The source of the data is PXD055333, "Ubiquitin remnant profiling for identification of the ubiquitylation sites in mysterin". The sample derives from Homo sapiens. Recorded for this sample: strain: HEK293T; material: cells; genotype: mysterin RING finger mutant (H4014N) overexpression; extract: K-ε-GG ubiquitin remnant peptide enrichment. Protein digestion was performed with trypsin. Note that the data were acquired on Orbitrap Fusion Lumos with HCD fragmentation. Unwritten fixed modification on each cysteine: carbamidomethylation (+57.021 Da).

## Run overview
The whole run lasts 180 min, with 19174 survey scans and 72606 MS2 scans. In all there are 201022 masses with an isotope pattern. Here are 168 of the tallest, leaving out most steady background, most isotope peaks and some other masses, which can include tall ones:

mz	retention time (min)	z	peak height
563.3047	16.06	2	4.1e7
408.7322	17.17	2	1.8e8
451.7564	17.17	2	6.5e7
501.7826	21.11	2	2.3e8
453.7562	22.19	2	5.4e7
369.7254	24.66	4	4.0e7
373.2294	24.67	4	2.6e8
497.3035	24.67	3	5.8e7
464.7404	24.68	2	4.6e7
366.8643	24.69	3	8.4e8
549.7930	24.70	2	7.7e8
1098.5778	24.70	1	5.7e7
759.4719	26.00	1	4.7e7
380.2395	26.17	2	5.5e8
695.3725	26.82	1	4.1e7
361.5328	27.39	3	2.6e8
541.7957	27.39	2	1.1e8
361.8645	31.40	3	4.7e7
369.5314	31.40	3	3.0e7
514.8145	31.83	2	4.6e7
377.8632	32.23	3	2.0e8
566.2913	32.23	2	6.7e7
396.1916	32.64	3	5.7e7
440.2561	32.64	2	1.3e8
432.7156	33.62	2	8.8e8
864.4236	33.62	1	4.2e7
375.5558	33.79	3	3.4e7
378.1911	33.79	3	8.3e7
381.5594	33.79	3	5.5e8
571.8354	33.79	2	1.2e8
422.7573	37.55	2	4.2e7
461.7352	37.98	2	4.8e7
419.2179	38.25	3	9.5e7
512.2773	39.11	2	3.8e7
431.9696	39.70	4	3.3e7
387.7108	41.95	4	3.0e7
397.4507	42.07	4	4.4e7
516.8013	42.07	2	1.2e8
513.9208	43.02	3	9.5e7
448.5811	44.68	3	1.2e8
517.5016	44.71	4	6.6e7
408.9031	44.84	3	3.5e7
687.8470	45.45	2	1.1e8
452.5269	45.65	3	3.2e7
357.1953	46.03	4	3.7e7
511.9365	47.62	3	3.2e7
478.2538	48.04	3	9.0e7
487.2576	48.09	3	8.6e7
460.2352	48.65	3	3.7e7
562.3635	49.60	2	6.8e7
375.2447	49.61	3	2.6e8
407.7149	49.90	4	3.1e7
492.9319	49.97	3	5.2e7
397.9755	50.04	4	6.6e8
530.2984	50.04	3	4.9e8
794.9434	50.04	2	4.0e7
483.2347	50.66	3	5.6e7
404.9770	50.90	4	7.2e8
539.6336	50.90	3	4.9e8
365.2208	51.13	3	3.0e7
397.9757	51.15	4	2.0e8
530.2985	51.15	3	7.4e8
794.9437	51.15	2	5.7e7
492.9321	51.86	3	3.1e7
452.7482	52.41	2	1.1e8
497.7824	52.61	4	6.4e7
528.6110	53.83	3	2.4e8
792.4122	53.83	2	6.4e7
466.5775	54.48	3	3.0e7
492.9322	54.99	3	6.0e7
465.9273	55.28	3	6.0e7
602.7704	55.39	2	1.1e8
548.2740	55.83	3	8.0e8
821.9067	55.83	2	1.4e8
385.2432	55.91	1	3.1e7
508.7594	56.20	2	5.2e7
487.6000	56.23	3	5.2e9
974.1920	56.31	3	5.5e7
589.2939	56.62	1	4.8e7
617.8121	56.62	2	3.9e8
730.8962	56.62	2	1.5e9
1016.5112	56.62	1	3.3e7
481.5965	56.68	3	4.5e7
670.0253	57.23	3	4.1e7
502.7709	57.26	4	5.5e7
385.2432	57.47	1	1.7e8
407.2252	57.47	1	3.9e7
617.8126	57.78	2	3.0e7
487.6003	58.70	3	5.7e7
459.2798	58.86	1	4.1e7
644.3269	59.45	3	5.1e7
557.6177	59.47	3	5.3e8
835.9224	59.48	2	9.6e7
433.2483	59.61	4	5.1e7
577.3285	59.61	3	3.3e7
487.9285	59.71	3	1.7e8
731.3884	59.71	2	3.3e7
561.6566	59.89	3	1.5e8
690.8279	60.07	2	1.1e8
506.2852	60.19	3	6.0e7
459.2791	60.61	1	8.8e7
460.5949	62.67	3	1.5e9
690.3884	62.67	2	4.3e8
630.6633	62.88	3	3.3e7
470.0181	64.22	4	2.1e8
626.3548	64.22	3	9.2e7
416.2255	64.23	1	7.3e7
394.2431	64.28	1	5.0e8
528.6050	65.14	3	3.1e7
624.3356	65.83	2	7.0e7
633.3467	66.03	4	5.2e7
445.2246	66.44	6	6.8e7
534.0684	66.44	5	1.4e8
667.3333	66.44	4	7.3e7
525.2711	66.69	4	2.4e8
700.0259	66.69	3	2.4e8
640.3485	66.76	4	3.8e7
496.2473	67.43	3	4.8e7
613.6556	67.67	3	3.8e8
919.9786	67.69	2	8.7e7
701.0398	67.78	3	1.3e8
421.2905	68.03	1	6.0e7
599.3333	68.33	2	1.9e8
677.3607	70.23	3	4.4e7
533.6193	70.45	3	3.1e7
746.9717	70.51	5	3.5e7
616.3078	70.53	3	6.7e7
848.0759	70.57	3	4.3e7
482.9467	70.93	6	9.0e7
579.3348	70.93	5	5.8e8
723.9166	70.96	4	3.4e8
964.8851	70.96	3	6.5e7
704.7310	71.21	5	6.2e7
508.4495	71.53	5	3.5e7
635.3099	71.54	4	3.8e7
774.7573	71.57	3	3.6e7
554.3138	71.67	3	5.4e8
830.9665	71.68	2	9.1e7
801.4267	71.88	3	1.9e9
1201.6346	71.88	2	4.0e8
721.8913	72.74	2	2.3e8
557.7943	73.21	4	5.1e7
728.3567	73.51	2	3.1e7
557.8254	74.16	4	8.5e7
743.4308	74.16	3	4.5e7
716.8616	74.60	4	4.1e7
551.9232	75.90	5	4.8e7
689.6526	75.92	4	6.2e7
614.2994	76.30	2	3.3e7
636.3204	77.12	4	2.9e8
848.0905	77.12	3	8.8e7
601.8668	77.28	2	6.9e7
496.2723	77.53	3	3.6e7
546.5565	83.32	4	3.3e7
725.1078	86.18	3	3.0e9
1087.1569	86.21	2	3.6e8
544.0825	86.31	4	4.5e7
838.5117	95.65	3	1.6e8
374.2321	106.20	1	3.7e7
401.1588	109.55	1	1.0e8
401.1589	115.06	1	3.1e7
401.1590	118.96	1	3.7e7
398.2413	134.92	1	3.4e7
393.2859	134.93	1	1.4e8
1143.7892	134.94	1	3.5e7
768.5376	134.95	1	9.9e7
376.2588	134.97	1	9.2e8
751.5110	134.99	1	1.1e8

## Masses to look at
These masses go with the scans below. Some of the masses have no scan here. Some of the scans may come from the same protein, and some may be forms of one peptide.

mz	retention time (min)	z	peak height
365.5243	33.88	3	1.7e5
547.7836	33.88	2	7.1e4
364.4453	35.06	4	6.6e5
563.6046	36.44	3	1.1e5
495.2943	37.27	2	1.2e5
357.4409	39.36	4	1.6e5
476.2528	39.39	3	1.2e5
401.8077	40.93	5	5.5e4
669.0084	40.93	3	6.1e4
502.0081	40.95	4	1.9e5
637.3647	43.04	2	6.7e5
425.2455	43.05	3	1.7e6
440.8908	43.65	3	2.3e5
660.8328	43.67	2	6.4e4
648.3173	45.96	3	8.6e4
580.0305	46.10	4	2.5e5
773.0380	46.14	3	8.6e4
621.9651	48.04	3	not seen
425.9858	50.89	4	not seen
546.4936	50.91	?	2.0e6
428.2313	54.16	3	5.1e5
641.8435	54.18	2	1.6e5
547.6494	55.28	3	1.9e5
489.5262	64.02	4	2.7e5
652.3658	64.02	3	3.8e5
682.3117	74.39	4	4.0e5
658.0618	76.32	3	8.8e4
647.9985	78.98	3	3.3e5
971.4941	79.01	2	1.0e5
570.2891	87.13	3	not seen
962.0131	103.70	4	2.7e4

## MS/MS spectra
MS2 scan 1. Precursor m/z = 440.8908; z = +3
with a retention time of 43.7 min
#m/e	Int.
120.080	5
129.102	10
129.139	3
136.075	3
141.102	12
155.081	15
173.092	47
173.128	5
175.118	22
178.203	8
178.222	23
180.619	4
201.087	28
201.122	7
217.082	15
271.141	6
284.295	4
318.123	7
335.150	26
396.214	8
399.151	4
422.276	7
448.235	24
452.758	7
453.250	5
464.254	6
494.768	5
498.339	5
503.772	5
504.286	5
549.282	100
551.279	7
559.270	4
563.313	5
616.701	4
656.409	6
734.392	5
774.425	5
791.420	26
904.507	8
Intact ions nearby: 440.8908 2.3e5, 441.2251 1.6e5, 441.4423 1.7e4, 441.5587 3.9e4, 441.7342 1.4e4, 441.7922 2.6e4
Candidates:
  AETDLK(gg)TICR - confident, 99%
Interpreted peaks:
549.28,y4
173.09,a2
201.09,b2
791.42,y5
335.15,y2
448.24,y3
175.12,y1
217.08,int. TD
396.21,y5 2+
904.51,y6
318.12,y2-NH3
452.76,y6 2+
399.15,b4-H2O

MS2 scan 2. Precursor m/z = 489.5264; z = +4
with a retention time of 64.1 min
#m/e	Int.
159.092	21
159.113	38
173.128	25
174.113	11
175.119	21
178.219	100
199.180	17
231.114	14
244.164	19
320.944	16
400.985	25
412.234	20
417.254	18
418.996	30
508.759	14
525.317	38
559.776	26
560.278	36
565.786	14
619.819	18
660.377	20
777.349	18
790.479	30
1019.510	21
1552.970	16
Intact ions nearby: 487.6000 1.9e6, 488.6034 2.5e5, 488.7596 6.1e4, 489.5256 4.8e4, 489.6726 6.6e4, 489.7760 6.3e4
Candidates:
  RGPTLIAVQSSWELK(gg)R - probable, 90%
Interpreted peaks:
525.32,b5
790.48,b8-H2O
159.09,imm. W
1019.51,y7
175.12,y1
412.23,b4
417.25,y2
565.79,y8-NH3 2+

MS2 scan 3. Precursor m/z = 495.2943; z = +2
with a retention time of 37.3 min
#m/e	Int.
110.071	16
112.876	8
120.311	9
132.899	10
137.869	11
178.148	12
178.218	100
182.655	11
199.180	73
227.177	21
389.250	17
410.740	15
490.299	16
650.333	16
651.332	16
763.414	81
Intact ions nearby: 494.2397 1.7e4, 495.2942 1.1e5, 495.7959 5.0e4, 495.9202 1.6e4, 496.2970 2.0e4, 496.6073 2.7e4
Candidates:
  IILCTK(gg)K - likely, 65%
  IILCTKK(gg) - unlikely, 30%
Interpreted peaks (best match):
763.41,y5
199.18,a2
227.18,b2
389.25,y2
650.33,y4
490.30,y3

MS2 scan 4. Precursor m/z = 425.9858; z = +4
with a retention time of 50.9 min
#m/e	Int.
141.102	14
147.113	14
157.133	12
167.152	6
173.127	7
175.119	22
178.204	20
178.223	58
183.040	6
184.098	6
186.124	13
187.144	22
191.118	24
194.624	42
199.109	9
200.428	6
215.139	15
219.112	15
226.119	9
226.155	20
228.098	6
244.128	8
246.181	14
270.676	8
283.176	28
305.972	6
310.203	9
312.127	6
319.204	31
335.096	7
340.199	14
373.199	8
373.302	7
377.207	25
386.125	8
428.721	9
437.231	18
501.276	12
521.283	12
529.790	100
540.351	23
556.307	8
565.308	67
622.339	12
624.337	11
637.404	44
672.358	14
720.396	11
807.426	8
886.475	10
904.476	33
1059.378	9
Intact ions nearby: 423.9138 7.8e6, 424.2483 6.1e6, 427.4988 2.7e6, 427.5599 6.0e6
Candidates:
  K(gg)PTLDKPSPETFVK - likely, 80%
  KPTLDK(gg)PSPETFVK - unlikely, 10%
Interpreted peaks (best match):
904.48,y8
340.20,b2
147.11,y1
672.36,y12-H2O 2+
246.18,y2
622.34,y11-NH3 2+
720.40,y6
886.48,y8-H2O
807.43,y7

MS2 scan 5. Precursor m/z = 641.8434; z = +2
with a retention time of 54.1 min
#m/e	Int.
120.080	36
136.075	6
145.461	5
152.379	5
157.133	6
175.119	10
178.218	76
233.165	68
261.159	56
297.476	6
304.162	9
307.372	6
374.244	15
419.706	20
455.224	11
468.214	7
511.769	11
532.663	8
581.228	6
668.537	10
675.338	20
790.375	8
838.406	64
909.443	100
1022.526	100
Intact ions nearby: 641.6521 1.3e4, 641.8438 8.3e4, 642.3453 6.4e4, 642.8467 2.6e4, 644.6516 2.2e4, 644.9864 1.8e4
Candidates:
  FLLAYK(gg)EER - confident, 99%
Interpreted peaks:
909.44,y6
1022.53,y7
233.17,a2
838.41,y5
261.16,b2
120.08,imm. F
419.71,y5 2+
675.34,y4
374.24,b3
455.22,y6 2+
511.77,y7 2+
175.12,y1
304.16,y2
136.08,imm. Y

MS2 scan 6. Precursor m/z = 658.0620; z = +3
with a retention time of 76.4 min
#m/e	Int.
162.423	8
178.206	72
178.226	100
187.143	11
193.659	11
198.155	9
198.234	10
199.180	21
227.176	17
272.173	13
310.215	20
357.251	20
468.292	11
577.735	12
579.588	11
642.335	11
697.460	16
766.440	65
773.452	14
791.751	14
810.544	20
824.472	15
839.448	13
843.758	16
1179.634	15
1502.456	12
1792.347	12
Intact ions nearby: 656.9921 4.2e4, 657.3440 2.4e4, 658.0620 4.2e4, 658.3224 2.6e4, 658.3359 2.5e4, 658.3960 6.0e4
Candidates:
  IITIPAALQQVK(gg)NPVPR - probable, 90%
Interpreted peaks:
766.44,y13 2+
199.18,a2
310.22,b3-H2O
227.18,b2
824.47,y6
272.17,y2
468.29,y4

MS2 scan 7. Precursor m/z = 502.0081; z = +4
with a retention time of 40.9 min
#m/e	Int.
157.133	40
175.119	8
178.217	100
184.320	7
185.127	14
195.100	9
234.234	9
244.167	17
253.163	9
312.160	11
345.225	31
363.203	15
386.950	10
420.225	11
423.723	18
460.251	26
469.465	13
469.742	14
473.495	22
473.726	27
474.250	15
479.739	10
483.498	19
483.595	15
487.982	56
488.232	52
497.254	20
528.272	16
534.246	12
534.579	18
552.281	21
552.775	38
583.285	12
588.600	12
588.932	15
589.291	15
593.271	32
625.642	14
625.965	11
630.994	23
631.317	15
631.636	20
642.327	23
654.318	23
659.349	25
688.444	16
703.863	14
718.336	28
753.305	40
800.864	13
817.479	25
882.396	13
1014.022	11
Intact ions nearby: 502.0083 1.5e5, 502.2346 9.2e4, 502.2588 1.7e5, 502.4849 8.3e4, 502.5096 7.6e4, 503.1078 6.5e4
Candidates:
  LREENK(gg)QFKEEDGLR - probable, 95%
Interpreted peaks:
552.78,y9-NH3 2+
345.23,y3
718.34,y6
460.25,y4
642.33,b5
552.28,y9-H2O 2+
497.25,y8 2+
423.72,y7 2+
528.27,b4
589.29,y5
631.32,y14 3+
253.16,b2-NH3
175.12,y1

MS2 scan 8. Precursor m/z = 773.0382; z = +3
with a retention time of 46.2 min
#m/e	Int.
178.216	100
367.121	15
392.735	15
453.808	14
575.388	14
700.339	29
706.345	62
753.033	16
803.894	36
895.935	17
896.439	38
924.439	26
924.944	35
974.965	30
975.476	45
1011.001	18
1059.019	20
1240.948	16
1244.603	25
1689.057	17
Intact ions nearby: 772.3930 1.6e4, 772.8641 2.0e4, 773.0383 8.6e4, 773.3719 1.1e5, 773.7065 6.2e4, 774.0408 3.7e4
Candidates:
  EAPATGPSPQHPQK(gg)MDGELGR - probable, 90%
Interpreted peaks:
706.35,y19 3+
803.89,y13 2+
924.94,y16 2+ isotope
974.97,y17 2+
924.44,y16 2+
1244.60,y10
1059.02,y19 2+
895.94,y15 2+

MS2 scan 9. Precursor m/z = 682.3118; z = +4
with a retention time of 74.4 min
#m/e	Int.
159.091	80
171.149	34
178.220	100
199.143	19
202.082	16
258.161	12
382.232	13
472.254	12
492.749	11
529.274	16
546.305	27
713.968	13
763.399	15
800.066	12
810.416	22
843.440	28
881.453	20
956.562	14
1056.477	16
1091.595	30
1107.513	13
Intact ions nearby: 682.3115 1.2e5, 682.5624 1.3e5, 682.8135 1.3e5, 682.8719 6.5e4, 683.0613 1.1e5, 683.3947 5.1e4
Candidates: unassigned

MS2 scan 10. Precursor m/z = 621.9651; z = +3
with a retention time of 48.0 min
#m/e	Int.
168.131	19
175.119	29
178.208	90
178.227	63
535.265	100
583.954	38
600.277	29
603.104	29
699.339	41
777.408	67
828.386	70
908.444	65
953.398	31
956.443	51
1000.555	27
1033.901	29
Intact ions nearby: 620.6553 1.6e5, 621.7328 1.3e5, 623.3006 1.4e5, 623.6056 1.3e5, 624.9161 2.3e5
Candidates:
  GQREEVEQMK(gg)SCLR - confident, 99%
Interpreted peaks:
535.27,y4
828.39,b7
777.41,y5
908.44,y6
956.44,b8
699.34,b6
600.28,b5
175.12,y1

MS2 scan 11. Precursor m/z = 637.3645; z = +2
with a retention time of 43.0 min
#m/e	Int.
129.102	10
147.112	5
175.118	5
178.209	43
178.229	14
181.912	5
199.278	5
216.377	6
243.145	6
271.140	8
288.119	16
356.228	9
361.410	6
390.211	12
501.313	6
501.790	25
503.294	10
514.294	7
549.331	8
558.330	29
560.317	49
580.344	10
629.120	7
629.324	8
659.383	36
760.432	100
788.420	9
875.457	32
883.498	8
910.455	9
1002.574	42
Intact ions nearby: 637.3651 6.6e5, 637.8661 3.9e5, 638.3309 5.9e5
Candidates:
  SAIK(gg)TVGLQSR - confident, 99%
Interpreted peaks:
760.43,y7
560.32,y5
1002.57,y8
659.38,y6
558.33,y9 2+
501.79,y8 2+
390.21,y3
503.29,y4
356.23,int. IK(gg)
549.33,y9-H2O 2+
514.29,b4
175.12,y1

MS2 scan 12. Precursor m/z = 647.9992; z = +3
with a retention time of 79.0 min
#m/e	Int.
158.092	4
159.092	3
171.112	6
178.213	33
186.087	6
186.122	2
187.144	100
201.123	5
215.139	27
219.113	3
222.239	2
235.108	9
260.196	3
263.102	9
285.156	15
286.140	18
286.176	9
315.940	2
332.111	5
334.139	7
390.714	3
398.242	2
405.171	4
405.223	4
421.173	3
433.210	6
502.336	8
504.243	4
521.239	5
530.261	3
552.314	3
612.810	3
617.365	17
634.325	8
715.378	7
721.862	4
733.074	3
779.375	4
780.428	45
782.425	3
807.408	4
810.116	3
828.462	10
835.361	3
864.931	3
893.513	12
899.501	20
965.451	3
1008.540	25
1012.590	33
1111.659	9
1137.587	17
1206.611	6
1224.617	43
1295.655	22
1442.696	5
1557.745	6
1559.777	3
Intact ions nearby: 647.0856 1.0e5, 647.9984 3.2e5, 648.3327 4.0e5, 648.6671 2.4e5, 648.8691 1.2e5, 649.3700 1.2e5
Candidates:
  TIAVDFASEDIYDK(gg)IK - confident, 98%
Interpreted peaks:
187.14,a2
780.43,y5
1224.62,y9
215.14,b2
1008.54,y7
1295.66,y10
286.14,int. AVD
1137.59,y8
617.37,y4
893.51,y6
235.11,int. DF-CO
286.18,b3
263.10,int. DF
502.34,y3
634.33,int. IYDK(gg)
334.14,int. DFA
1557.75,y12
433.21,int. AVDF
1206.61,y9-H2O
171.11,int. AV
332.11,int. SED
521.24,int. YDK(gg)
1442.70,y11
721.86,y11 2+
779.38,y12 2+
260.20,y2
219.11,int. FA
421.17,int. DFAS
612.81,y9 2+
390.71,y5 2+
Likely interfering peptide: NAVLAIYTIYR, charge 2, m/z 648.87; its peaks: b2 186.09, b3 285.16, b4 398.24, y4 552.31, y5 715.38, y6 828.46, y7 899.50, y8 1012.59, y9 1111.66

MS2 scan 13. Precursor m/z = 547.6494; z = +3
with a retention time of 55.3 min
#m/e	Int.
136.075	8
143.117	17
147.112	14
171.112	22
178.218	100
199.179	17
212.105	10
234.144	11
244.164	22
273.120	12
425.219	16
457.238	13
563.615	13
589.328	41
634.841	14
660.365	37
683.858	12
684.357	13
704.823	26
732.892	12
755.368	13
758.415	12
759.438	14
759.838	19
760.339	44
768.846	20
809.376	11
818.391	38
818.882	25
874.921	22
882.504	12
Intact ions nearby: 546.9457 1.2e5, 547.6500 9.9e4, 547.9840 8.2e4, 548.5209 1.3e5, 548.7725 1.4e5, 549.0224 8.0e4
Candidates:
  K(gg)PTVALSAVAGASQVK - probable, 90%
Interpreted peaks:
589.33,y6
660.37,y7
147.11,y1
759.44,y8
882.50,b8

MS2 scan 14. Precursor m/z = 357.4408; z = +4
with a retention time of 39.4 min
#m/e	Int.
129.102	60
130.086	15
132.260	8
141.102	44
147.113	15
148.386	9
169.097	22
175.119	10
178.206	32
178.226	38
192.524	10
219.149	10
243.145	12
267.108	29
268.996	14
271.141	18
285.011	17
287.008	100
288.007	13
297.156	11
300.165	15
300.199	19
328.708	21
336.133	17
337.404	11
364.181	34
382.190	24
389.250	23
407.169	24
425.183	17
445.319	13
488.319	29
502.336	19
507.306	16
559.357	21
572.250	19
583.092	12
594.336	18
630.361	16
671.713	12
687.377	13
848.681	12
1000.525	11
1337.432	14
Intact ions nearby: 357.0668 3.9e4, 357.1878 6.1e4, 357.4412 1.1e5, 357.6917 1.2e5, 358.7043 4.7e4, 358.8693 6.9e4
Candidates:
  EHSAFQAPAVK(gg)K - confident, 99%
Interpreted peaks:
129.10,y1-H2O
267.11,b2
488.32,y3
407.17,b4-H2O
389.25,y2
559.36,y4
328.71,y5 2+
572.25,b5
425.18,b4
336.13,b3-H2O
130.09,y1-NH3
147.11,y1
297.16,int. QAP

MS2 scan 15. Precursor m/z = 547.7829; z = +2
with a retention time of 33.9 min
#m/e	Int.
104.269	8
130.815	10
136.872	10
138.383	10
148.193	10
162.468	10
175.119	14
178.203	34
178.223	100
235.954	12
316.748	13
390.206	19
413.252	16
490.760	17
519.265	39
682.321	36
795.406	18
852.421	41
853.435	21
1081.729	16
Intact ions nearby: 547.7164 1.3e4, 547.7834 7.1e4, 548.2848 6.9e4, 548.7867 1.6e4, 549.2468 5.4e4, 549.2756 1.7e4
Candidates:
  K(gg)GLYEGTGR - confident, 99%
Interpreted peaks:
852.42,y8
682.32,y6
390.21,y4
795.41,y7
413.25,b3
175.12,y1

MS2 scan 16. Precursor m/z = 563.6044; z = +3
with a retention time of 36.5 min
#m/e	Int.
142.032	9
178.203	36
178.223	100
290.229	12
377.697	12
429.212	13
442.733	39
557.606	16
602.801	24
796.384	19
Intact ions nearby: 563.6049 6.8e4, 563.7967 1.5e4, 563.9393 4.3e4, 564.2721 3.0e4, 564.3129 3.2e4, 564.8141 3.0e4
Candidates:
  QAGEVTYADAHK(gg)ER - possible, 60%
  another sequence or form - possible, 40%
Interpreted peaks:
602.80,y9 2+
557.61,parent-H2O 3+
377.70,y5 2+

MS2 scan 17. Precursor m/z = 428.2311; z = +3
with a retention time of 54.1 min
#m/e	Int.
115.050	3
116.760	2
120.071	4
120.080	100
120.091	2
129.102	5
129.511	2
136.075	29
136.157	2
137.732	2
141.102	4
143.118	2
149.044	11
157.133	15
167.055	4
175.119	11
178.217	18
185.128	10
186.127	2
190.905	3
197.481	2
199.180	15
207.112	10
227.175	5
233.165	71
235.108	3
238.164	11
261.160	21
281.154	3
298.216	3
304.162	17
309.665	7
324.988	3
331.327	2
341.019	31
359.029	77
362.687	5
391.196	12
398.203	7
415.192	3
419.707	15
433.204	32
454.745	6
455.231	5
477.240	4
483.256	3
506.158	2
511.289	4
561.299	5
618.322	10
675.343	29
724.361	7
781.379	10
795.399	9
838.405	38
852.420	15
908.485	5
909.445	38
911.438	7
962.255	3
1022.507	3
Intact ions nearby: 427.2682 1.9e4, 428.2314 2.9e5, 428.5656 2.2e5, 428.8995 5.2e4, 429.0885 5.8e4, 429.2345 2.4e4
Same neutral mass as scan 5, at another charge and at about the same time. The peaks in common include scan 5's b2, y1, y2, y4, y5, y5 2+, y6 and y6 2+.
Candidates:
  FLLAYK(gg)EER - confident, 99%
Interpreted peaks:
120.08,imm. F
233.17,a2
838.41,y5
909.45,y6
433.20,y3
675.34,y4
136.08,imm. Y
261.16,b2
304.16,y2
419.71,y5 2+
157.13,int. LA-CO
199.18,int. LL-CO
175.12,y1
207.11,int. AY-CO
185.13,int. LA
455.23,y6 2+
227.18,int. LL
415.19,y3-H2O
235.11,int. AY

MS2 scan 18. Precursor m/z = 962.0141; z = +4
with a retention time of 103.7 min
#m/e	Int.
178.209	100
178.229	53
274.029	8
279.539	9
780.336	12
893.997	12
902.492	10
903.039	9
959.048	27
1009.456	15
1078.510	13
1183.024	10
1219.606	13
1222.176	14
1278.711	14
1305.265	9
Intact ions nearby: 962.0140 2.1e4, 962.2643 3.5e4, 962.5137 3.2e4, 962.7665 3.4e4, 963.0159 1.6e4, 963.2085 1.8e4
Candidates:
  KELK(gg)SHIQSLPDLSLLPNVTGGLAPLPSAGDLFSTD - unlikely, 35%
  K(gg)ELKSHIQSLPDLSLLPNVTGGLAPLPSAGDLFSTD - unlikely, 20%
  another sequence or form - possible, 45%
Interpreted peaks (best match):
959.05,b16 2+
1009.46,y10
1278.71,b10
1219.61,y12
894.00,b15-NH3 2+
902.49,b15 2+

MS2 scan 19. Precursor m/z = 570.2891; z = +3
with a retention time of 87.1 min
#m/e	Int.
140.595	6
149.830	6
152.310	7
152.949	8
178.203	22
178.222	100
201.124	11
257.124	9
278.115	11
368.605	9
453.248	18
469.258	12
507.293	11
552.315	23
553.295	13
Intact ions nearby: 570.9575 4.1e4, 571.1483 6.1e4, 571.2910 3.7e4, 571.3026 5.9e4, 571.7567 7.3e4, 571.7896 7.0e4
Candidates:
  HLFAPLK(gg)EYFACV - possible, 60%
  another sequence or form - possible, 40%
Interpreted peaks:
469.26,b4
278.12,y2

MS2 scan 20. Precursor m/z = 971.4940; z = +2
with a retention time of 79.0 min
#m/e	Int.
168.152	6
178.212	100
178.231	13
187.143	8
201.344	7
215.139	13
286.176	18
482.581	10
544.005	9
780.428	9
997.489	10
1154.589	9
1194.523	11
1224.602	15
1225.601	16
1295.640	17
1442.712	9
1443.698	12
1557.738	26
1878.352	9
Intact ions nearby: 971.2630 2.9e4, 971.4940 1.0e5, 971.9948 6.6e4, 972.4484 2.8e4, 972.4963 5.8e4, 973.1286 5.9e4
The same neutral mass as scan 12, at another charge and at about the same time. Shared peaks include that scan's b2, b3, y5, y9, y10, y11 and y12.
Candidates:
  TIAVDFASEDIYDK(gg)IK - probable, 85%
  another sequence or form - unlikely, 15%
Interpreted peaks:
1557.74,y12
286.18,b3
1295.64,y10
1225.60,y9 isotope
1224.60,y9
215.14,b2
1442.71,y11
780.43,y5
187.14,a2

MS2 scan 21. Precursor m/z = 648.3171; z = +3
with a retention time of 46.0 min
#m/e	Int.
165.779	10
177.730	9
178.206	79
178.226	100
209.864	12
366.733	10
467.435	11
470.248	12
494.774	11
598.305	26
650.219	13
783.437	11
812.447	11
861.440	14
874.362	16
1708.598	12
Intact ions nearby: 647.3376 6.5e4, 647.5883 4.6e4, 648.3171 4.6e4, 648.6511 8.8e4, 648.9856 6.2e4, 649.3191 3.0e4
Candidates:
  WK(gg)DGSGEVGTTLQGHTR - probable, 90%
Interpreted peaks:
598.31,y5
874.36,b7
470.25,y4
812.45,y7

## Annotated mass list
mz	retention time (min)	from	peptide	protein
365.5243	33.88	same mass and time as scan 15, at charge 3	K(gg)GLYEGTGR	DNMT3A (or a close relative)
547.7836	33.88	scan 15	K(gg)GLYEGTGR	DNMT3A (or a close relative)
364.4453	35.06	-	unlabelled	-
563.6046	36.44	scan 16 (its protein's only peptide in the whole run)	QAGEVTYADAHK(gg)ER (uncertain)	SRSF6, if the peptide is right (rests on one peptide)
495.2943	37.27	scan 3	IILCTK(gg)K (site uncertain)	POLE
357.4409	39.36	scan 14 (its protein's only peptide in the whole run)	EHSAFQAPAVK(gg)K	TRAM1 (rests on one peptide)
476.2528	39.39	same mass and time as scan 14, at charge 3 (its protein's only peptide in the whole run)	EHSAFQAPAVK(gg)K	TRAM1 (rests on one peptide)
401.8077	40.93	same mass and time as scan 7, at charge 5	LREENK(gg)QFKEEDGLR	VAPB
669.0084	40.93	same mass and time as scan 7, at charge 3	LREENK(gg)QFKEEDGLR	VAPB
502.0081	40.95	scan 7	LREENK(gg)QFKEEDGLR	VAPB
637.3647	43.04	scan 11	SAIK(gg)TVGLQSR	HSD17B12
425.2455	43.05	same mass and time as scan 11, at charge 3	SAIK(gg)TVGLQSR	HSD17B12
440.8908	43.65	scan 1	AETDLK(gg)TICR	POLE
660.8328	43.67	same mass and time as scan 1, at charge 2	AETDLK(gg)TICR	POLE
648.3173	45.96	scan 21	WK(gg)DGSGEVGTTLQGHTR	WDR59
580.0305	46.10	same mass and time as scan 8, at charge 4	EAPATGPSPQHPQK(gg)MDGELGR	SHARPIN
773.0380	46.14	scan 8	EAPATGPSPQHPQK(gg)MDGELGR	SHARPIN
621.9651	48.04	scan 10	GQREEVEQMK(gg)SCLR	HSPBP1
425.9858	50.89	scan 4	K(gg)PTLDKPSPETFVK (site uncertain)	HSD17B12
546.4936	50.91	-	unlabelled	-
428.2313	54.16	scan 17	FLLAYK(gg)EER	POLE
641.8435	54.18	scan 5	FLLAYK(gg)EER	POLE
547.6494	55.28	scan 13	K(gg)PTVALSAVAGASQVK	WDR59
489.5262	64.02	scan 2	RGPTLIAVQSSWELK(gg)R	POLE
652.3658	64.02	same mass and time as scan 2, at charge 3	RGPTLIAVQSSWELK(gg)R	POLE
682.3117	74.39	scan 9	unlabelled	-
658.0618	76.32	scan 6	IITIPAALQQVK(gg)NPVPR	POLE
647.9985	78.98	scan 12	TIAVDFASEDIYDK(gg)IK	HSD17B12
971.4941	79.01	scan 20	TIAVDFASEDIYDK(gg)IK	HSD17B12
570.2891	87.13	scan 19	HLFAPLK(gg)EYFACV (uncertain)	DNMT3A, if the peptide is right
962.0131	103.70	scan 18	KELK(gg)SHIQSLPDLSLLPNVTGGLAPLPSAGDLFSTD (only a guess)	RPRD1B, if the peptide is right

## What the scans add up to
- Scans 1, 2, 3, 5, 6 and 17: 5 peptides of DNA polymerase epsilon catalytic subunit A (POLE, Q07864). These scans cover residues 1144-1160, 1557-1566, 1571-1595 and 1871-1877 of its 2286 residues.
- Scans 4, 11, 12 and 20: 3 peptides of Very-long-chain 3-oxoacyl-CoA reductase (HSD17B12, Q53GQ0). These scans cover residues 104-119 and 244-268 of its 312 residues.
- Scans 13 and 21: 2 peptides of GATOR2 complex protein WDR59 (WDR59, Q6PJI9). These scans cover residues 90-106 and 140-155 of its 974 residues.